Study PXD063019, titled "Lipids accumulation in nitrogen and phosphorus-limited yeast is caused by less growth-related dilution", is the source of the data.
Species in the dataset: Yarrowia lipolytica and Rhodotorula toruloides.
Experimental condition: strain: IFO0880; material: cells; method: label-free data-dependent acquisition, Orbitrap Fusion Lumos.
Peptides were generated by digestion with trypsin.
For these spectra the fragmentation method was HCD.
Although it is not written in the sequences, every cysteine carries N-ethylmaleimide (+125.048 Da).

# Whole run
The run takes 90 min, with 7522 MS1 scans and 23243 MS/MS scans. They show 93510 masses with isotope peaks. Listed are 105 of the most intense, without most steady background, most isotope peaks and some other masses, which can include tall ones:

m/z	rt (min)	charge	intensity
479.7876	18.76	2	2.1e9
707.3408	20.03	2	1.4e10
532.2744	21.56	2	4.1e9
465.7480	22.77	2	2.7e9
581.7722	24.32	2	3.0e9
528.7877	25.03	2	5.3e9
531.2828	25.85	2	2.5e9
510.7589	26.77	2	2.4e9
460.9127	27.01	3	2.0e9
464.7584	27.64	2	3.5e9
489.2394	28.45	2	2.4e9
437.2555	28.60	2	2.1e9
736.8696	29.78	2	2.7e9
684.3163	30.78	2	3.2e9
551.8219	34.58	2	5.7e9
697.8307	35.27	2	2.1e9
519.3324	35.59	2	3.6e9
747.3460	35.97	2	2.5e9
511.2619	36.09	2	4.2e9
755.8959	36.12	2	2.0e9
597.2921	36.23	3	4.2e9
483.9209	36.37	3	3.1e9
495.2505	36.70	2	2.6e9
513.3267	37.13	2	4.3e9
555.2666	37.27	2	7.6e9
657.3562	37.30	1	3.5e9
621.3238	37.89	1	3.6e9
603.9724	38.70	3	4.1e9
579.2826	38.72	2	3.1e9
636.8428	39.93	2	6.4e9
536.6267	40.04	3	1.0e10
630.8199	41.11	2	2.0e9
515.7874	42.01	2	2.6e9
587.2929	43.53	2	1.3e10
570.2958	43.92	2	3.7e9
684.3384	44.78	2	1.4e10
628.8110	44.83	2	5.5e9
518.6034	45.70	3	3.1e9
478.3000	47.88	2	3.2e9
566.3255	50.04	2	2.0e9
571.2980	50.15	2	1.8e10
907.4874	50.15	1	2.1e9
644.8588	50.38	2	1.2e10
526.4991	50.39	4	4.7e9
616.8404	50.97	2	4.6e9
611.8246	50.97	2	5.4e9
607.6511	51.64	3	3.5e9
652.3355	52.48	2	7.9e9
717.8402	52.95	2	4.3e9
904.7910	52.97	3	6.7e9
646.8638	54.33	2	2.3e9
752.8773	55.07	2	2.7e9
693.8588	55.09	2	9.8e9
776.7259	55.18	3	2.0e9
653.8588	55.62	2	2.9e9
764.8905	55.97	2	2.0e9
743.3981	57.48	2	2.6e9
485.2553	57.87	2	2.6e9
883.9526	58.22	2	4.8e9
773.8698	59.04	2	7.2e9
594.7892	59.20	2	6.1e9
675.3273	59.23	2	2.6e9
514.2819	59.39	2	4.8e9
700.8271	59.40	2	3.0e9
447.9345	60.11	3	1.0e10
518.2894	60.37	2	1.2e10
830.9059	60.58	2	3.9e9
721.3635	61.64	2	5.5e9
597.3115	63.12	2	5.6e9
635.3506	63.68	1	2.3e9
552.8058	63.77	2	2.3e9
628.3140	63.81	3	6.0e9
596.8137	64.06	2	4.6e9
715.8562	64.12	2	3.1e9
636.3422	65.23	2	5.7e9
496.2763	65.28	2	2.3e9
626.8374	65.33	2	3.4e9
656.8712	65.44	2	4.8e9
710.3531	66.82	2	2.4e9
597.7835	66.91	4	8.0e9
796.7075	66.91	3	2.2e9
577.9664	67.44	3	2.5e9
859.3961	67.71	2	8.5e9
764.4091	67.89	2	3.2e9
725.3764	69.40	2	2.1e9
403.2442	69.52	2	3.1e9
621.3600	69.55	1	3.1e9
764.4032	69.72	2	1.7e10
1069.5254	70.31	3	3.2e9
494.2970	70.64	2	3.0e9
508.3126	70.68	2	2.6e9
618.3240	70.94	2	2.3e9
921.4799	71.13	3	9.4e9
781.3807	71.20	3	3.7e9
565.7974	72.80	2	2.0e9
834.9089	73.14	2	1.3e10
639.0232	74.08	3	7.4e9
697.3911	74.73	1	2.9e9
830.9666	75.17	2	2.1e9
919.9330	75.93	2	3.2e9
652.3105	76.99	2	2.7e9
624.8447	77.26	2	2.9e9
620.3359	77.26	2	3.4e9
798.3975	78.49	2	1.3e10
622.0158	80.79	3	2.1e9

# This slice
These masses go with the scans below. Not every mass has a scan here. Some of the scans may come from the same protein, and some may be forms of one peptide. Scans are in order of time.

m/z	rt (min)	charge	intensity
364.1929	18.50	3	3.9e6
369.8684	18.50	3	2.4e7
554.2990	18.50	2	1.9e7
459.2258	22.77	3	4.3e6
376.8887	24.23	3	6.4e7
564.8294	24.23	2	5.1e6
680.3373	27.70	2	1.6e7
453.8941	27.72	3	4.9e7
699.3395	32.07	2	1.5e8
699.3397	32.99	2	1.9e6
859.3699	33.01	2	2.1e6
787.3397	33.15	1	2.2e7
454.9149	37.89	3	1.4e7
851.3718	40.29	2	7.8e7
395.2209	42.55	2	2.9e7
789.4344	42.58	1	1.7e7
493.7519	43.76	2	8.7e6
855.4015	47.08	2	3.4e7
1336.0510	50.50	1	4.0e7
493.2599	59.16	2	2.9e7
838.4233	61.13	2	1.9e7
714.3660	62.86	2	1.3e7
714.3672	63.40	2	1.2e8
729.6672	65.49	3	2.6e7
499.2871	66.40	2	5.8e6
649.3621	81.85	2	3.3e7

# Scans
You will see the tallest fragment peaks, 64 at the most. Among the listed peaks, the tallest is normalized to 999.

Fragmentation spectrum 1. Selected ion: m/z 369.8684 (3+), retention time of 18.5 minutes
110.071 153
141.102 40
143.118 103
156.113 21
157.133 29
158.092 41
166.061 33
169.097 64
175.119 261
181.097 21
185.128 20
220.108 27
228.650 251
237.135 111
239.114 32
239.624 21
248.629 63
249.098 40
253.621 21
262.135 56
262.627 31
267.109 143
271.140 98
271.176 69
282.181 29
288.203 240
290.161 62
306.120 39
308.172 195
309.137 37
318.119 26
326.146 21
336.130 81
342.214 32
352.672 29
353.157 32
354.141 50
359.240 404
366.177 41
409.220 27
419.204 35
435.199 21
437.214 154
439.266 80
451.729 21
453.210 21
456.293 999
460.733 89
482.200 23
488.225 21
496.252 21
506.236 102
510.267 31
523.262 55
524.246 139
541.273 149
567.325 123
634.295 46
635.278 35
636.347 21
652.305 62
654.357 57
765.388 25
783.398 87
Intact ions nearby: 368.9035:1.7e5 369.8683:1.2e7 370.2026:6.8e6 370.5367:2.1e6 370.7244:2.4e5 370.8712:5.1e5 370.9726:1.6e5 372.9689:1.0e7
Fragment assignments: y1 +R = 175.12, y2 +L = 288.20, y3 +A = 359.24, y4 +P = 456.29, y4++ = 228.65, b3 +AVH = 308.17, b4 +E = 437.21, b5 +S = 524.25, b5++ = 262.63, b6 +Q = 652.31, y1-NH3 = 158.09, y2-NH3 = 271.18, y3-NH3 = 342.21, y4-NH3 = 439.27, y5-NH3 = 567.33, y6-NH3 = 654.36, y7-NH3 = 783.40, y8-NH3++ = 460.73, y9-NH3++ = 510.27, b3-H2O = 290.16, b4-H2O = 419.20, b5-H2O = 506.24, b5-H2O++ = 253.62, b6-H2O = 634.30, b6-NH3 = 635.28, b7-H2O++ = 366.18, a2 = 143.12, a4 = 409.22, a5 = 496.25, int PA-CO = 141.10, int AL-CO = 157.13, int PA = 169.10, int AL = 185.13, int VH = 237.14, int HE-CO = 239.11, int HE-H2O = 249.10, int HE = 267.11, int PAL = 282.18, int HES-H2O = 336.13, int HES = 354.14, int VHES = 453.21, int HESQ = 482.20, imm. H = 110.07
Call: AVHESQPALR - 99%
From: General negative regulator of transcription subunit 1 (AAT19DRAFT_13623, A0A2T0AC32)

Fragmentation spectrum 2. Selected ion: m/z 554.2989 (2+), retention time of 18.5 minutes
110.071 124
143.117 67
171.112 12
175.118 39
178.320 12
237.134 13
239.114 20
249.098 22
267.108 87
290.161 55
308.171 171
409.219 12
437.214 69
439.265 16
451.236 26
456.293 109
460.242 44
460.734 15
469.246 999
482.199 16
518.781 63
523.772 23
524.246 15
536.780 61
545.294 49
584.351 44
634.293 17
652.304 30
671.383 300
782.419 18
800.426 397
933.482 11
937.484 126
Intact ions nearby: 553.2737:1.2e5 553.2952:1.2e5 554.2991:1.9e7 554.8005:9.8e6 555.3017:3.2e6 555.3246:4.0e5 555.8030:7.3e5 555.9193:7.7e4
Same neutral mass as scan 1, in a different charge state and at about the same time. Shared peaks include that scan's b3, b4, b5, b6, y1 and y4.
Fragment assignments: y1 +R = 175.12, y4 +PAL = 456.29, y5 +Q = 584.35, y6 +S = 671.38, y7 +E = 800.43, y8 +H = 937.48, y8++ = 469.25, y9++ +V = 518.78, b2 +AV = 171.11, b3 +H = 308.17, b4 +E = 437.21, b5 +S = 524.25, b6 +Q = 652.30, b9 +PAL = 933.48, y4-NH3 = 439.27, y7-H2O = 782.42, y8-H2O++ = 460.24, y8-NH3++ = 460.73, b3-H2O = 290.16, b6-H2O = 634.29, a2 = 143.12, a4 = 409.22, prec-H2O++ = 545.29, int VH = 237.13, int HE-CO = 239.11, int HE-H2O = 249.10, int HE = 267.11, int HESQ = 482.20, imm. H = 110.07
Call: AVHESQPALR - 99%
From: General negative regulator of transcription subunit 1 (AAT19DRAFT_13623, A0A2T0AC32)

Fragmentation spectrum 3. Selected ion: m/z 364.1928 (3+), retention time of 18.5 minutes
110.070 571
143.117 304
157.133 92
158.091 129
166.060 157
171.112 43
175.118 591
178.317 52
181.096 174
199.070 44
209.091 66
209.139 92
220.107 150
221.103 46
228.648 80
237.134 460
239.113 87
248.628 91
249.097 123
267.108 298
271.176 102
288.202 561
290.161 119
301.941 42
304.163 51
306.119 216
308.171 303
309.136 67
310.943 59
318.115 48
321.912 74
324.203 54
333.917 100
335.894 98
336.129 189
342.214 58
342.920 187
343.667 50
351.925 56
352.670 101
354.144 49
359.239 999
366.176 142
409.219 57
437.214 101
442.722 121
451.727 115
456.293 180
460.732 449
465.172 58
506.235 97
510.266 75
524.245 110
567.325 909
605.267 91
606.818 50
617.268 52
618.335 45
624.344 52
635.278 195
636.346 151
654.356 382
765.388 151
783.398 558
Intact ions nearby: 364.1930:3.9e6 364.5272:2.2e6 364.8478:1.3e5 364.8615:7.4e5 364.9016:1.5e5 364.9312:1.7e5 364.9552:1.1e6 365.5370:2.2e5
Against scan 2, the neutral mass is about 17.03 Da lighter. Recurring here: that scan's b2, b3, b4, b5, y1 and y4. Moved by the same mass, divided by the ion's charge: scan 2's b6 to 635.28, y5 to 567.33, y6 to 654.36, y7 to 783.40, y8++ to 460.73.
Fragment assignments: y1 +R = 175.12, y2 +L = 288.20, y3 +A = 359.24, y4 +P = 456.29, y4++ = 228.65, y5 +Q(-17.03) = 567.33, y6 +S = 654.36, y7 +E = 783.40, y8++ +H = 460.73, y9++ +V = 510.27, b2 +AV = 171.11, b3 +H = 308.17, b4 +E = 437.21, b5 +S = 524.25, b6 +Q(-17.03) = 635.28, y1-NH3 = 158.09, y2-NH3 = 271.18, y3-NH3 = 342.21, y6-H2O = 636.35, y7-H2O = 765.39, y8-H2O++ = 451.73, b3-H2O = 290.16, b5-H2O = 506.24, b6-H2O = 617.27, b6-H2O++ = 309.14, a2 = 143.12, a4 = 409.22, int Q(-17.03)P-CO = 181.10, int SQ(-17.03) = 199.07, int Q(-17.03)P = 209.09, int VH-CO = 209.14, int VH = 237.13, int HE-CO = 239.11, int HE-H2O = 249.10, int HE = 267.11, int VHE = 366.18, int HESQ(-17.03) = 465.17, imm. H = 110.07
Call: AVHESQ(-17.03)PALR - 90%
From: General negative regulator of transcription subunit 1 (AAT19DRAFT_13623, A0A2T0AC32)

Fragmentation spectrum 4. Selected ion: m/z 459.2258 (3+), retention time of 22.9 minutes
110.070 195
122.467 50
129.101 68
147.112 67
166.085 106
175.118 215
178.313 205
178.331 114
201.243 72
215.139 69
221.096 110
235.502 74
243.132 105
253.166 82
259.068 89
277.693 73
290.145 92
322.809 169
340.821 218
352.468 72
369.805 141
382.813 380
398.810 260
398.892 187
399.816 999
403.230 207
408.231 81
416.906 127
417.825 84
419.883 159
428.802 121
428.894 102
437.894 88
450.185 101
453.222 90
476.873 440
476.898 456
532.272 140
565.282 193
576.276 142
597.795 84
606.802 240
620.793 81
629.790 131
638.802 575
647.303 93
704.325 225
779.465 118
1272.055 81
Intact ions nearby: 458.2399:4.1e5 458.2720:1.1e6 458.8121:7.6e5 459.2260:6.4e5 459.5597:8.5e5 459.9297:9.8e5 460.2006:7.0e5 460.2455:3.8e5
Fragment assignments: y1 +R = 175.12, y2 +D = 290.15, y3 +L = 403.23, y4 +E = 532.27, y5 +D = 647.30, y6 +G = 704.33, y10++ = 565.28, y11++ +M(+15.99) = 638.80, y11-CH4SO++ = 606.80, y11-H2O++ = 629.79, prec-CH4SO+++ = 437.89, prec-H2O+++ = 453.22
Call: VM(+15.99)RPATGDELDR - 99%
From: Ribosome biogenesis protein ERB1 (FGENESH: predicted gene_12.301, A0A0K3CPA1)

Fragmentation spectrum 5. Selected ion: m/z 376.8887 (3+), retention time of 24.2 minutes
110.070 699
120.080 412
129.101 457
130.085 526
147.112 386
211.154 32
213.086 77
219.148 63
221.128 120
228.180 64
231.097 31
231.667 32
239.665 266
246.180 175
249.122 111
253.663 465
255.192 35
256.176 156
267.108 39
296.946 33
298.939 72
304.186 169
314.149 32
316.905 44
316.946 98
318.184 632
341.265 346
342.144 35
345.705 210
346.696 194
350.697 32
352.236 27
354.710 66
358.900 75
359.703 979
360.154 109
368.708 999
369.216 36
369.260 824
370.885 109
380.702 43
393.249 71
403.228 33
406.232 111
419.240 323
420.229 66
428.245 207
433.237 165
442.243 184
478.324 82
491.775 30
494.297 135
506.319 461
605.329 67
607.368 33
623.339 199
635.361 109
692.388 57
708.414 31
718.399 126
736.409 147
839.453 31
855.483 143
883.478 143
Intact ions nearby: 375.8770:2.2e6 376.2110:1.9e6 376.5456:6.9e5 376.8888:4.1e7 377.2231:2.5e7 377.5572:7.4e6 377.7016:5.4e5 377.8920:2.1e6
Fragment assignments: y1 +K = 147.11, y2 +V = 246.18, y3 +F = 393.25, y4 +T = 494.30, y5 +E = 623.34, y6++ +H = 380.70, b2 +RV = 256.18, b3 +L = 369.26, b4 +H = 506.32, b4++ = 253.66, b5 +E = 635.36, b5++ = 318.18, b6 +T = 736.41, b6++ = 368.71, b7 +F = 883.48, b7++ = 442.24, b8++ +V = 491.78, y1-H2O = 129.10, y1-NH3 = 130.09, y5-H2O = 605.33, b2-NH3++ = 120.08, b3-NH3 = 352.24, b6-H2O = 718.40, b6-H2O++ = 359.70, b7-H2O++ = 433.24, a2 = 228.18, a3 = 341.27, a4 = 478.32, a5 = 607.37, a6 = 708.41, a7 = 855.48, prec-H2O+++ = 370.89, int ET-H2O = 213.09, int TF-CO = 221.13, int ET = 231.10, int TF = 249.12, int HE = 267.11, imm. H = 110.07
Call: RVLHETFVK - 99%
From: General negative regulator of transcription subunit 1 (AAT19DRAFT_13623, A0A2T0AC32)

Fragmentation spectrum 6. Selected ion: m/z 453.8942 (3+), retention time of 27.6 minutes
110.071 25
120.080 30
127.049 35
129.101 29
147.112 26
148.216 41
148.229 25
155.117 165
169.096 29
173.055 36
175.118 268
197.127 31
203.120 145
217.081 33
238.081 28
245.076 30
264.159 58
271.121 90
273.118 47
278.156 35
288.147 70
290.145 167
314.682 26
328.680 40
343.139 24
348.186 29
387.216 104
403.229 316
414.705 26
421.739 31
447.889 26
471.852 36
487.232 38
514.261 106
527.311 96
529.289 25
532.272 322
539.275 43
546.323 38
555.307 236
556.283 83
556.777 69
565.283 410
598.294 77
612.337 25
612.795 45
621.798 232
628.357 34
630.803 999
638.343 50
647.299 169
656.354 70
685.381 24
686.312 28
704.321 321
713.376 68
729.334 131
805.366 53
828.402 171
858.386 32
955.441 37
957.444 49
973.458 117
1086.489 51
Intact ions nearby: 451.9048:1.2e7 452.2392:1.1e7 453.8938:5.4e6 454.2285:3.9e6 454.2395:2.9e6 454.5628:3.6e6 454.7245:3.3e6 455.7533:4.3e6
Compared with scan 4, the neutral mass is about 15.99 Da lighter. Recurring here: scan 4's y1, y2, y3, y4, y5, y6 and y10++. Shifted by that mass, divided by the ion's charge: scan 4's y11++ to 630.80.
Fragment assignments: y1 +R = 175.12, y2 +D = 290.15, y3 +L = 403.23, y4 +E = 532.27, y5 +D = 647.30, y6 +G = 704.32, y7 +T = 805.37, y9 +PA = 973.46, y9++ = 487.23, y10++ +R = 565.28, y11++ +M = 630.80, b3 +VMR = 387.22, b5 +PA = 555.31, b5++ = 278.16, b6 +T = 656.35, b6++ = 328.68, b7 +G = 713.38, b8 +D = 828.40, b8++ = 414.71, b9 +E = 957.44, y2-NH3 = 273.12, y4-H2O = 514.26, y6-H2O = 686.31, y8-H2O = 858.39, y9-H2O = 955.44, y10-H2O++ = 556.28, y11-H2O++ = 621.80, b6-H2O = 638.34, b7-H2O++ = 348.19, a2 = 203.12, a5 = 527.31, a6 = 628.36, a7 = 685.38, prec-H2O+++ = 447.89, int PA = 169.10, int GD = 173.06, int DE-CO = 217.08, int DE = 245.08, int MR = 288.15
Call: VMRPATGDELDR - 99%
From: Ribosome biogenesis protein ERB1 (FGENESH: predicted gene_12.301, A0A0K3CPA1)

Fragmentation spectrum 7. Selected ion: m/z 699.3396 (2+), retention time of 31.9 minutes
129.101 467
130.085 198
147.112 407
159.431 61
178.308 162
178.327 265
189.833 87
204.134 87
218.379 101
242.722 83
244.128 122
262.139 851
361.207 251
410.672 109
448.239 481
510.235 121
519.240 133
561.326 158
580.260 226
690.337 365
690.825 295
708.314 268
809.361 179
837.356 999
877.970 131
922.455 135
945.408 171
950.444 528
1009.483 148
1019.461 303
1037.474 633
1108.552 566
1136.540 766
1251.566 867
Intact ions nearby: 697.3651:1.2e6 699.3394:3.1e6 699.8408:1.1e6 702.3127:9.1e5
Fragment assignments: y1 +K = 147.11, y2 +D = 262.14, y3 +V = 361.21, y4 +S = 448.24, y5 +I = 561.33, b4 = 580.26, b5 +Q = 708.31, b6 +E = 837.36, b7 +I = 950.44, b8 +S = 1037.47, b8++ = 519.24, b9 +V = 1136.54, b10 +D = 1251.57, y1-H2O = 129.10, y1-NH3 = 130.09, y2-H2O = 244.13, b6-NH3++ = 410.67, b8-H2O = 1019.46, b8-H2O++ = 510.24, a6 = 809.36, a8 = 1009.48, a9 = 1108.55, prec-H2O++ = 690.34, prec-NH3++ = 690.83
Call: RMYEQEISVDK - 99%
From: General negative regulator of transcription subunit 1 (AAT19DRAFT_13623, A0A2T0AC32)

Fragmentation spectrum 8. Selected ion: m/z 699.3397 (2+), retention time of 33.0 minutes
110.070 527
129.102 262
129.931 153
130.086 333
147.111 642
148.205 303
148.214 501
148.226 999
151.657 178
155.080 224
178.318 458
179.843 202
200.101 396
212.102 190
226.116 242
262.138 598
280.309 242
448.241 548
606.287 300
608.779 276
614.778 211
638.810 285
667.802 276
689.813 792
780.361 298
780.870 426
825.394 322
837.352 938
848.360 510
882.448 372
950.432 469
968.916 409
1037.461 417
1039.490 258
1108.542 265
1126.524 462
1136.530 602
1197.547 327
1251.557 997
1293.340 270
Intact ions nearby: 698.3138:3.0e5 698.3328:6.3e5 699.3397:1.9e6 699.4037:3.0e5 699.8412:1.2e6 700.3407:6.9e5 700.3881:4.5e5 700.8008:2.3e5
Same precursor as scan 7. Recurring here: scan 7's b6, b7, b8, b9, b10, y1, y2 and y4.
Fragment assignments: y1 +K = 147.11, y2 +D = 262.14, y4 +SV = 448.24, b6 = 837.35, b7 +I = 950.43, b8 +S = 1037.46, b9 +V = 1136.53, b10 +D = 1251.56, y1-H2O = 129.10, y1-NH3 = 130.09, a9 = 1108.54
Call: RMYEQEISVDK - 99%
From: General negative regulator of transcription subunit 1 (AAT19DRAFT_13623, A0A2T0AC32)

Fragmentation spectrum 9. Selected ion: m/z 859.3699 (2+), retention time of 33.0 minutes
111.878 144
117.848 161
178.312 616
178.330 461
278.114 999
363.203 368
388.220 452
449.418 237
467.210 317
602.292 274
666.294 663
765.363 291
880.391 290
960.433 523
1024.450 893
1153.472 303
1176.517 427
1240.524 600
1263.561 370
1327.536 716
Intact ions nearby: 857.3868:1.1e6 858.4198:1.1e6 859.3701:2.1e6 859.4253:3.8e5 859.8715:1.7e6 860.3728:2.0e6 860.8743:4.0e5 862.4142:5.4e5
Fragment assignments: y6 = 666.29, y7 +V = 765.36, y8 +D = 880.39, y10 +GS = 1024.45, y11 +E = 1153.47, y12 +S = 1240.52, y13 +S = 1327.54, b3 +YGG = 278.11, y6-CH4SO = 602.29, y12-CH4SO = 1176.52, y13-CH4SO = 1263.56
Call: YGGLSSEGSDVGSAEM(+15.99)R - 99%
From: General negative regulator of transcription subunit 1 (AAT19DRAFT_13623, A0A2T0AC32)

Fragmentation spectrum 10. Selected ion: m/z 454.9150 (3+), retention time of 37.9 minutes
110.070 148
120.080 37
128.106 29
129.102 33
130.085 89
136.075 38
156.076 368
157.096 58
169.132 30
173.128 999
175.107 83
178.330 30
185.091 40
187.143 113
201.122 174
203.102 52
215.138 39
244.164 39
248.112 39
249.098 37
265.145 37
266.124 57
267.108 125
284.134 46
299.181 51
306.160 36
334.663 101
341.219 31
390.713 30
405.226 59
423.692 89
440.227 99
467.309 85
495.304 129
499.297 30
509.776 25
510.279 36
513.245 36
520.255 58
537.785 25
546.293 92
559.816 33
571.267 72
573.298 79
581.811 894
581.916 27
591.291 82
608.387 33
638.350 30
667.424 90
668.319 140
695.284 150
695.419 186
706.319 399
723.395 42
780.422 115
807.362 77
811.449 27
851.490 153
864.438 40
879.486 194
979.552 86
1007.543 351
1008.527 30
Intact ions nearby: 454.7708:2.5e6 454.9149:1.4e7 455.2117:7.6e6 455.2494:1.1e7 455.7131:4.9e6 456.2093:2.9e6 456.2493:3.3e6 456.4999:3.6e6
Fragment assignments: y1 +H = 156.08, y2 +Q = 284.13, y4 +GV = 440.23, y5 +M = 571.27, y6 +P = 668.32, y6++ = 334.66, y8 +PV = 864.44, y10++ +AR = 546.29, y11++ +A = 581.81, y12++ +L = 638.35, b2 +SL = 201.12, b5 +AAR = 499.30, b7 +PV = 695.42, y2-H2O = 266.12, y2-NH3 = 267.11, y10-NH3++ = 537.79, y11-NH3++ = 573.30, a2 = 173.13, a3 = 244.16, a7 = 667.42, int GV-CO = 129.10, int GV = 157.10, int AAR = 299.18, int PMGVQ = 513.25, imm. H = 110.07
Call: SLAARPVPMGVQH - 99%
From: General negative regulator of transcription subunit 1 (AAT19DRAFT_13623, A0A2T0AC32)

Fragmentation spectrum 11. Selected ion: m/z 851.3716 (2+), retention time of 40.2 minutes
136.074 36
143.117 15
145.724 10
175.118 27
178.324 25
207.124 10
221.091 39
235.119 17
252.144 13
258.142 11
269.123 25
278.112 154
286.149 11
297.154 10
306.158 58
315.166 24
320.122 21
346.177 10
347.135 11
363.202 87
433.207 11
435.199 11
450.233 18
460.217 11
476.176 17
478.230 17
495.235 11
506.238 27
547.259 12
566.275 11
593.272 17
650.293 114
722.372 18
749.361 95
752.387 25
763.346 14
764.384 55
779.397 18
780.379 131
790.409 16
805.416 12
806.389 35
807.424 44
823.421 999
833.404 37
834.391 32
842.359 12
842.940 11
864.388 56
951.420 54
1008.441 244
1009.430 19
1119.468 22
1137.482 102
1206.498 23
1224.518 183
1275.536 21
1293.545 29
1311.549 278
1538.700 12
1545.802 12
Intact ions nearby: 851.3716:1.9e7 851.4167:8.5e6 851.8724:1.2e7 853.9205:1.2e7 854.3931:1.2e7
Compared with scan 9, this peptide measures about 16.00 Da lighter. Shared peaks include scan 9's b3. Moved by the same mass: scan 9's y6 to 650.29, y7 to 749.36, y8 to 864.39, y10 to 1008.44, y11 to 1137.48.
Fragment assignments: y1 +R = 175.12, y2 +M = 306.16, y3 +E = 435.20, y4 +A = 506.24, y5 +S = 593.27, y6 +G = 650.29, y7 +V = 749.36, y8 +D = 864.39, y9 +S = 951.42, y10 +G = 1008.44, y11 +E = 1137.48, y12 +S = 1224.52, y13 +S = 1311.55, b2 +YG = 221.09, b3 +G = 278.11, b5 +LS = 478.23, y11-H2O = 1119.47, y12-H2O = 1206.50, y13-H2O = 1293.55, b5-H2O = 460.22, a5 = 450.23, prec-H2O++ = 842.36, int GLS = 258.14, int GGLS = 315.17, imm. Y = 136.07
Call: YGGLSSEGSDVGSAEMR - 99%
From: General negative regulator of transcription subunit 1 (AAT19DRAFT_13623, A0A2T0AC32)

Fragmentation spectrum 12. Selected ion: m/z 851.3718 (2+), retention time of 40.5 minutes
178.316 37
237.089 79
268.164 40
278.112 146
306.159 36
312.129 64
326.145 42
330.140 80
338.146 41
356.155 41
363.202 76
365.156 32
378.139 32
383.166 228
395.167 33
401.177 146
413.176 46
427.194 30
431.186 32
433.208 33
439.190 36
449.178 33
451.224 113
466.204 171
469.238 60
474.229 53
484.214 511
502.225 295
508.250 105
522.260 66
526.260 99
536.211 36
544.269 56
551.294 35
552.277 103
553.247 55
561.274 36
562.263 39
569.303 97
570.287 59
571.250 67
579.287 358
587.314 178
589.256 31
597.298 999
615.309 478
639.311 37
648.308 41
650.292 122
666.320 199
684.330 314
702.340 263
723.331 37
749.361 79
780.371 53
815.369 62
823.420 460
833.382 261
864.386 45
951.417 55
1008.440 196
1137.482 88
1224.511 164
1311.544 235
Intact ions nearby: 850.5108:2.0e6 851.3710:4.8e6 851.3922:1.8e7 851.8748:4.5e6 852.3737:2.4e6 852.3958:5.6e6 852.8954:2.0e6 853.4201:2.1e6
The same precursor as scan 11 and at about the same time. Shared peaks include scan 11's y6, y7, y8, y9, y10, y11, y12 and y13.
Fragment assignments: y2 +MR = 306.16, y6 = 650.29, y7 +V = 749.36, y8 +D = 864.39, y9 +S = 951.42, y10 +G = 1008.44, y11 +E = 1137.48, y12 +S = 1224.51, y13 +S = 1311.54, b3 +YGG = 278.11
Call: YGGLSSEGSDVGSAEMR - 90%
From: General negative regulator of transcription subunit 1 (AAT19DRAFT_13623, A0A2T0AC32)

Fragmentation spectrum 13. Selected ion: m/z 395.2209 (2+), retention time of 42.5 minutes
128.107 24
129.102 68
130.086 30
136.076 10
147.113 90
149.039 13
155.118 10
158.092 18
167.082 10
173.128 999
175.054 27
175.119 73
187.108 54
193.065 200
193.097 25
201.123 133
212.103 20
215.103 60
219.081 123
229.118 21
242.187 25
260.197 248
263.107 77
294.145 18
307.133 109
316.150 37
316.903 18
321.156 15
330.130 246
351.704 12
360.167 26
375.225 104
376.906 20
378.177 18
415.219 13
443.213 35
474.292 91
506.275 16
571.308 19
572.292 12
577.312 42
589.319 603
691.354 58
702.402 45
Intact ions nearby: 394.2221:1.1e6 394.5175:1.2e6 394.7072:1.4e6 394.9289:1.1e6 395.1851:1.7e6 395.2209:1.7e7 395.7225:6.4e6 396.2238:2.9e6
Fragment assignments: y1 +K = 147.11, y2 +L = 260.20, y3 +D = 375.23, y4 +V = 474.29, y5 +D = 589.32, y6 +L = 702.40, y6++ = 351.70, b2 +SL = 201.12, b3 +D = 316.15, b4 +V = 415.22, y1-H2O = 129.10, y1-NH3 = 130.09, y2-H2O = 242.19, y5-H2O = 571.31, y5-NH3 = 572.29, a2 = 173.13, int DV-CO = 187.11, int DV = 215.10, int LD = 229.12, int DVD = 330.13, int LDVD = 443.21
Call: SLDVDLK - 95%
From: General negative regulator of transcription subunit 1 (AAT19DRAFT_13623, A0A2T0AC32)

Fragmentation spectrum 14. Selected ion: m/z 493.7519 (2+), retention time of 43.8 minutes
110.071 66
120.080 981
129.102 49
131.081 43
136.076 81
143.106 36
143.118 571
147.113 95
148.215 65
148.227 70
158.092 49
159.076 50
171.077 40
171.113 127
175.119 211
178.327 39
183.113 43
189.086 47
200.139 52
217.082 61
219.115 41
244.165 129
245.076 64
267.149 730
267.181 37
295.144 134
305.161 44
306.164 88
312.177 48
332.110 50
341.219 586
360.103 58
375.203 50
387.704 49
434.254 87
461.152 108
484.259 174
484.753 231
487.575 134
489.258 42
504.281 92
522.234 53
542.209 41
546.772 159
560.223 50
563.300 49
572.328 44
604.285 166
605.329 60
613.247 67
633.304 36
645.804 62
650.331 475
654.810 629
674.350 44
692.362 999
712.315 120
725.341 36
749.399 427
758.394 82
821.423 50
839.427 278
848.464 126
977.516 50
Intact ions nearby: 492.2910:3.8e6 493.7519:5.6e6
Fragment assignments: y1 +K = 147.11, y2 +P = 244.17, y3 +P = 341.22, y4 +Y = 504.28, y5 +T = 605.33, y6 +S = 692.36, y7 +F = 839.43, b2 +FF = 295.14, y1-H2O = 129.10, y6-H2O = 674.35, y7-H2O = 821.42, a2 = 267.15, int ST-H2O = 171.08, int ST = 189.09, imm. F = 120.08, imm. Y = 136.08
Call: FFSTYPPK - 99%
From: General negative regulator of transcription subunit 1 (AAT19DRAFT_13623, A0A2T0AC32)

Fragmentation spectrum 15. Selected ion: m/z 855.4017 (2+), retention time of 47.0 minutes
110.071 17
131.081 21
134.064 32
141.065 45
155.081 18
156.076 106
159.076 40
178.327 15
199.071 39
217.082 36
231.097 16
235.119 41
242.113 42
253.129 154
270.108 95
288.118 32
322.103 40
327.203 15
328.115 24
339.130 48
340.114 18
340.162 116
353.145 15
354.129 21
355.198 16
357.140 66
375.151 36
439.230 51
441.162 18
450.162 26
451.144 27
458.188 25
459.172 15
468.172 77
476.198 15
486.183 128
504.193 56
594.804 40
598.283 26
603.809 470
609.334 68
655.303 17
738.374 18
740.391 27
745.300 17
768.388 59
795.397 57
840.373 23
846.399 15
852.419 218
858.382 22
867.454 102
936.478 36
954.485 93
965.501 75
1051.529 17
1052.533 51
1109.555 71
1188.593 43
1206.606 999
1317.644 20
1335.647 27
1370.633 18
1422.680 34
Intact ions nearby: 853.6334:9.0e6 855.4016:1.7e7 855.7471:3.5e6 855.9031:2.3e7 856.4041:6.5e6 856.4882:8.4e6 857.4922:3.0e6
Fragment assignments: y1 +H = 156.08, y2 +P = 253.13, y3 +S = 340.16, y4 +V = 439.23, y6 +GI = 609.33, y7 +E = 738.37, y8 +G = 795.40, y9 +G = 852.42, y10 +L = 965.50, y11 +S = 1052.53, y12 +G = 1109.56, y13 +P = 1206.61, y13++ = 603.81, y14 +E = 1335.65, y15 +S = 1422.68, b2 +GT = 159.08, b3 +E = 288.12, b4 +S = 375.15, b5 +E = 504.19, b8 +PGS = 745.30, b9 +L = 858.38, b15 = 1370.63, y2-H2O = 235.12, y13-H2O = 1188.59, y13-H2O++ = 594.80, y14-H2O = 1317.64, b2-H2O = 141.07, b3-H2O = 270.11, b4-H2O = 357.14, b5-H2O = 486.18, b9-H2O = 840.37, a2 = 131.08, a5 = 476.20, prec-H2O++ = 846.40, int PG = 155.08, int ES-H2O = 199.07, int ES = 217.08, int TE = 231.10, int PGS = 242.11, int PGSL = 355.20, imm. H = 110.07
Call: GTESEPGSLGGEGIVSPH - 99%
From: RuvB-like helicase (FGENESH: predicted gene_1.26, A0A0K3C6S2)

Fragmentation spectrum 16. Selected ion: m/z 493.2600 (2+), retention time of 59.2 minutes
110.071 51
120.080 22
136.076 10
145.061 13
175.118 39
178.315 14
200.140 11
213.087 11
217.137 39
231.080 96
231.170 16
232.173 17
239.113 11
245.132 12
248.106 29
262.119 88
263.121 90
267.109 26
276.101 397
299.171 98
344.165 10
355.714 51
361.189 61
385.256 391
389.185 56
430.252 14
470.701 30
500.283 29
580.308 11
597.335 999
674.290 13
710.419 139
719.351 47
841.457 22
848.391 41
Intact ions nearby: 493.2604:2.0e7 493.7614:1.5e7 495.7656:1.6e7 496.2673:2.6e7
Fragment assignments: y1 +R = 175.12, y3 +PL = 385.26, y4 +D = 500.28, y5 +P = 597.34, y5++ = 299.17, y6 +L = 710.42, y6++ = 355.71, y7 +M = 841.46, b2 +SG = 145.06, b3 +M = 276.10, b4 +L = 389.19, y5-NH3 = 580.31, a3 = 248.11, a4 = 361.19, int PD = 213.09, int ML-CO = 217.14, int ML = 245.13
Call: SGMLPDPLR - 99%
From: General negative regulator of transcription subunit 1 (AAT19DRAFT_13623, A0A2T0AC32)

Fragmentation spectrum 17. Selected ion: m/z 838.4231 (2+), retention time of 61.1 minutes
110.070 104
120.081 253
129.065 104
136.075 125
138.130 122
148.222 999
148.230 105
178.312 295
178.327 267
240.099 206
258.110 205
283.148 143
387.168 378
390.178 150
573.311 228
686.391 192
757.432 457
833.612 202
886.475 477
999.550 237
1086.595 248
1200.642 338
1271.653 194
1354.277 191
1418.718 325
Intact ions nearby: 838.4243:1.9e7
Fragment assignments: y5 = 573.31, y6 +L = 686.39, y7 +A = 757.43, y8 +E = 886.48, y9 +L = 999.55, y10 +S = 1086.60, y11 +N = 1200.64, y12 +A = 1271.65, y13 +F = 1418.72, b2 +EQ = 258.11, b2-H2O = 240.10, b3-H2O = 387.17, imm. F = 120.08
Call: EQFANSLEALNQGVR - 99%
From: General negative regulator of transcription subunit 1 (AAT19DRAFT_13623, A0A2T0AC32)

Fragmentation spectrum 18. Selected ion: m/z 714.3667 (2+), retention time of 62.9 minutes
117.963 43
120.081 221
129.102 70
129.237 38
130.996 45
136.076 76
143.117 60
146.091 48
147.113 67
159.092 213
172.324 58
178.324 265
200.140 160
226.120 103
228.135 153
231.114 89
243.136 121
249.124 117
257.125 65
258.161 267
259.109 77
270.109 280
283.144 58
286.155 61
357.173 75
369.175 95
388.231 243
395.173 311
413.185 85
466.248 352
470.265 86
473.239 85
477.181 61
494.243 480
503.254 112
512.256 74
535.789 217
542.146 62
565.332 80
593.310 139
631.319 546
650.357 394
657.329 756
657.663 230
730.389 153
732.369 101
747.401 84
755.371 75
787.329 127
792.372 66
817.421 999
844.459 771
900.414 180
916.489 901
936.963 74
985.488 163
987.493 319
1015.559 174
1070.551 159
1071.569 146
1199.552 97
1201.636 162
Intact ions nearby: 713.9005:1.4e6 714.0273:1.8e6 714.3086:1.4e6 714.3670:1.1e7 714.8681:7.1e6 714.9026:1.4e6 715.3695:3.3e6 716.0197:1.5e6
Fragment assignments: y4 = 388.23, y5 +D = 503.25, y7 +GA = 631.32, y8 +V = 730.39, y9 +S = 817.42, y10 +V = 916.49, y11 +V = 1015.56, y12 +W = 1201.64, b3 +EPW = 413.19, b4 +V = 512.26, b3-H2O = 395.17, b4-H2O = 494.24, b5-H2O = 593.31, int VGA = 228.14, imm. W = 159.09
Call: EPWVVSVGADGVGR - 99%
From: Ribosome biogenesis protein ERB1 (FGENESH: predicted gene_12.301, A0A0K3CPA1)

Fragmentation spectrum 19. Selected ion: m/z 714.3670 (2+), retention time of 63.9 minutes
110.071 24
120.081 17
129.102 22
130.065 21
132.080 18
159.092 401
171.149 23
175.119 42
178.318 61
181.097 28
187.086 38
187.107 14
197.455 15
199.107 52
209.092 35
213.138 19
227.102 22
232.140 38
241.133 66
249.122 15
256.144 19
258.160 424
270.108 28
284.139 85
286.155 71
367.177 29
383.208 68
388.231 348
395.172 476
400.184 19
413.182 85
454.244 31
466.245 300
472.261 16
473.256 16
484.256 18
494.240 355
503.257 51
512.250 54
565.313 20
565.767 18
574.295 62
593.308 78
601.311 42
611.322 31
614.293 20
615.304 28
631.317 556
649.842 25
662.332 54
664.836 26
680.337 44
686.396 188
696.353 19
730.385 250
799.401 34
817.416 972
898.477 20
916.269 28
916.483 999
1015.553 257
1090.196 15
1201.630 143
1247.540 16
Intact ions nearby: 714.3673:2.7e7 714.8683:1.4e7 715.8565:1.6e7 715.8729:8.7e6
Same precursor as scan 18. Shared peaks include scan 18's y4, y5, y7, y8, y9, y10, y11 and y12.
Fragment assignments: y1 +R = 175.12, y2 +G = 232.14, y4 +GV = 388.23, y5 +D = 503.26, y6 +A = 574.30, y7 +G = 631.32, y8 +V = 730.39, y9 +S = 817.42, y10 +V = 916.48, y11 +V = 1015.55, y12 +W = 1201.63, y13++ +P = 649.84, b2 +EP = 227.10, b3 +W = 413.18, b4 +V = 512.25, b5 +V = 611.32, y7-NH3 = 614.29, y9-H2O = 799.40, y10-H2O = 898.48, b2-H2O = 209.09, b3-H2O = 395.17, b4-H2O = 494.24, b5-H2O = 593.31, b6-H2O = 680.34, a2 = 199.11, a4 = 484.26, int VS = 187.11, int PW-CO = 256.14, int WV-CO = 258.16, int PW = 284.14, int WV = 286.16, int PWV = 383.21, imm. W = 159.09
Call: EPWVVSVGADGVGR - 99%
From: Ribosome biogenesis protein ERB1 (FGENESH: predicted gene_12.301, A0A0K3CPA1)

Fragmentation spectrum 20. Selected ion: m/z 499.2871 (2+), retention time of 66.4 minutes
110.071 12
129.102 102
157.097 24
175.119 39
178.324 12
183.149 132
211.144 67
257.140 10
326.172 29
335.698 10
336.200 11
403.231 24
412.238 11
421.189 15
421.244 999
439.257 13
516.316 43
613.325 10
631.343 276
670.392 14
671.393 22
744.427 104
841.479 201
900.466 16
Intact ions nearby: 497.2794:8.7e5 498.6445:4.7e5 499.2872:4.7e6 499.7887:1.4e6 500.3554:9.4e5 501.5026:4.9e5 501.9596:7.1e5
Fragment assignments: y1 +R = 175.12, y3 +LD = 403.23, y4 +L = 516.32, y5 +D = 631.34, y6 +I = 744.43, y7 +P = 841.48, y7++ = 421.24, b2 +GV = 157.10, y7-H2O++ = 412.24, a2 = 129.10, int PI-CO = 183.15, int PI = 211.14, int PID = 326.17, int PIDL = 439.26
Call: GVPIDLLDR - 99%
From: RuvB-like helicase (FGENESH: predicted gene_1.26, A0A0K3C6S2)

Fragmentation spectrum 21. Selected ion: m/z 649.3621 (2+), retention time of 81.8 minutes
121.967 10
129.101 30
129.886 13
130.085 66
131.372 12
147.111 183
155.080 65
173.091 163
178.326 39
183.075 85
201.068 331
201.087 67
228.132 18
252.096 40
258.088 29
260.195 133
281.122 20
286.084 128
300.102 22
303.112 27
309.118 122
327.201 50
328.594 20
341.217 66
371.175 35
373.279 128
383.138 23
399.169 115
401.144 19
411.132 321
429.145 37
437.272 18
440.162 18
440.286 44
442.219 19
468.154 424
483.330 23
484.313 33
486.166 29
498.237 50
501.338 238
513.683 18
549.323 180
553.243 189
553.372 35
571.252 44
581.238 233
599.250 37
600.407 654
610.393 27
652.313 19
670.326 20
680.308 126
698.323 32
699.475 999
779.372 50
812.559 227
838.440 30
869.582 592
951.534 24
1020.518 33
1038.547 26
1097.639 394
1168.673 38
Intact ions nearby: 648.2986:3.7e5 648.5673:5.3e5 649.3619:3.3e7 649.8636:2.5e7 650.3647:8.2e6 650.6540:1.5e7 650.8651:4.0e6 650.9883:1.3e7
Fragment assignments: y1 +K = 147.11, y2 +I = 260.20, y3 +L = 373.28, y4 +Q = 501.34, y5 +V = 600.41, y6 +V = 699.48, y7 +L = 812.56, y8 +G = 869.58, y9 +C = 1097.64, y9++ = 549.32, y10 +A = 1168.67, b2 +EA = 201.09, b3 +C = 429.15, b4 +G = 486.17, b5 +L = 599.25, b6 +V = 698.32, y1-H2O = 129.10, y1-NH3 = 130.09, y4-H2O = 483.33, y4-NH3 = 484.31, b2-H2O = 183.08, b3-H2O = 411.13, b4-H2O = 468.15, b5-H2O = 581.24, b6-H2O = 680.31, b7-H2O = 779.37, b9-H2O = 1020.52, a2 = 173.09, a3 = 401.14, a5 = 571.25, a6 = 670.33, int VQ = 228.13, int CG-CO = 258.09, int CG = 286.08, int AC = 300.10, int VVQ = 327.20, int VQL = 341.22, int CGL = 399.17, int LVVQ = 440.29, int CGLV = 498.24
Call: EACGLVVQLIK - 99%
From: RuvB-like helicase (FGENESH: predicted gene_1.26, A0A0K3C6S2)

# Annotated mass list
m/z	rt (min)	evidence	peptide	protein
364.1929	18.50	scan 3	AVHESQ(-17.03)PALR	General negative regulator of transcription subunit 1 (A0A2T0AC32)
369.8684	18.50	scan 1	AVHESQPALR	General negative regulator of transcription subunit 1 (A0A2T0AC32)
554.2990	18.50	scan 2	AVHESQPALR	General negative regulator of transcription subunit 1 (A0A2T0AC32)
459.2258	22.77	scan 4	VM(+15.99)RPATGDELDR	Ribosome biogenesis protein ERB1 (A0A0K3CPA1)
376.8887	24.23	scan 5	RVLHETFVK	General negative regulator of transcription subunit 1 (A0A2T0AC32)
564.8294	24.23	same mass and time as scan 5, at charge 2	RVLHETFVK	General negative regulator of transcription subunit 1 (A0A2T0AC32)
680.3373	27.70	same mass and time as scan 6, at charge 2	VMRPATGDELDR	Ribosome biogenesis protein ERB1 (A0A0K3CPA1)
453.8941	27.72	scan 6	VMRPATGDELDR	Ribosome biogenesis protein ERB1 (A0A0K3CPA1)
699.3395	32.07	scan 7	RMYEQEISVDK	General negative regulator of transcription subunit 1 (A0A2T0AC32)
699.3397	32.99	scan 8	RMYEQEISVDK	General negative regulator of transcription subunit 1 (A0A2T0AC32)
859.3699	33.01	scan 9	YGGLSSEGSDVGSAEM(+15.99)R	General negative regulator of transcription subunit 1 (A0A2T0AC32)
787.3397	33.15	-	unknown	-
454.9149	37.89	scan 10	SLAARPVPMGVQH	General negative regulator of transcription subunit 1 (A0A2T0AC32)
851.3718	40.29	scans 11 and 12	YGGLSSEGSDVGSAEMR	General negative regulator of transcription subunit 1 (A0A2T0AC32)
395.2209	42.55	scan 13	SLDVDLK	General negative regulator of transcription subunit 1 (A0A2T0AC32)
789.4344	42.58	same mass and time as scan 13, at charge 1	SLDVDLK	General negative regulator of transcription subunit 1 (A0A2T0AC32)
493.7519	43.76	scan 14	FFSTYPPK	General negative regulator of transcription subunit 1 (A0A2T0AC32)
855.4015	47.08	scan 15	GTESEPGSLGGEGIVSPH	RuvB-like helicase (A0A0K3C6S2)
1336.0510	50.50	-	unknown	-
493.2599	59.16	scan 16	SGMLPDPLR	General negative regulator of transcription subunit 1 (A0A2T0AC32)
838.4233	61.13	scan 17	EQFANSLEALNQGVR	General negative regulator of transcription subunit 1 (A0A2T0AC32)
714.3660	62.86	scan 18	EPWVVSVGADGVGR	Ribosome biogenesis protein ERB1 (A0A0K3CPA1)
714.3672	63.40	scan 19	EPWVVSVGADGVGR	Ribosome biogenesis protein ERB1 (A0A0K3CPA1)
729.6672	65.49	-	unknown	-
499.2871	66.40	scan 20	GVPIDLLDR	RuvB-like helicase (A0A0K3C6S2)
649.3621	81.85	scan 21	EACGLVVQLIK	RuvB-like helicase (A0A0K3C6S2)

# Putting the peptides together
- Scans 1, 2, 3, 5, 7, 8, 9, 10, 11, 12, 13, 14, 16 and 17: 9 peptides of General negative regulator of transcription subunit 1 (AAT19DRAFT_13623, A0A2T0AC32). These scans cover residues 26-42, 72-81, 485-495, 528-535, 743-751, 866-872, 1176-1184, 1419-1433 and 1940-1952 of its 2001 residues.
- Scans 4, 6, 18 and 19: 2 peptides of Ribosome biogenesis protein ERB1 (FGENESH: predicted gene_12.301, A0A0K3CPA1). These scans cover residues 253-264 and 848-861 of its 865 residues.
- Scans 15, 20 and 21: 3 peptides of RuvB-like helicase (FGENESH: predicted gene_1.26, A0A0K3C6S2). These scans cover residues 48-58 and 341-367 of its 467 residues.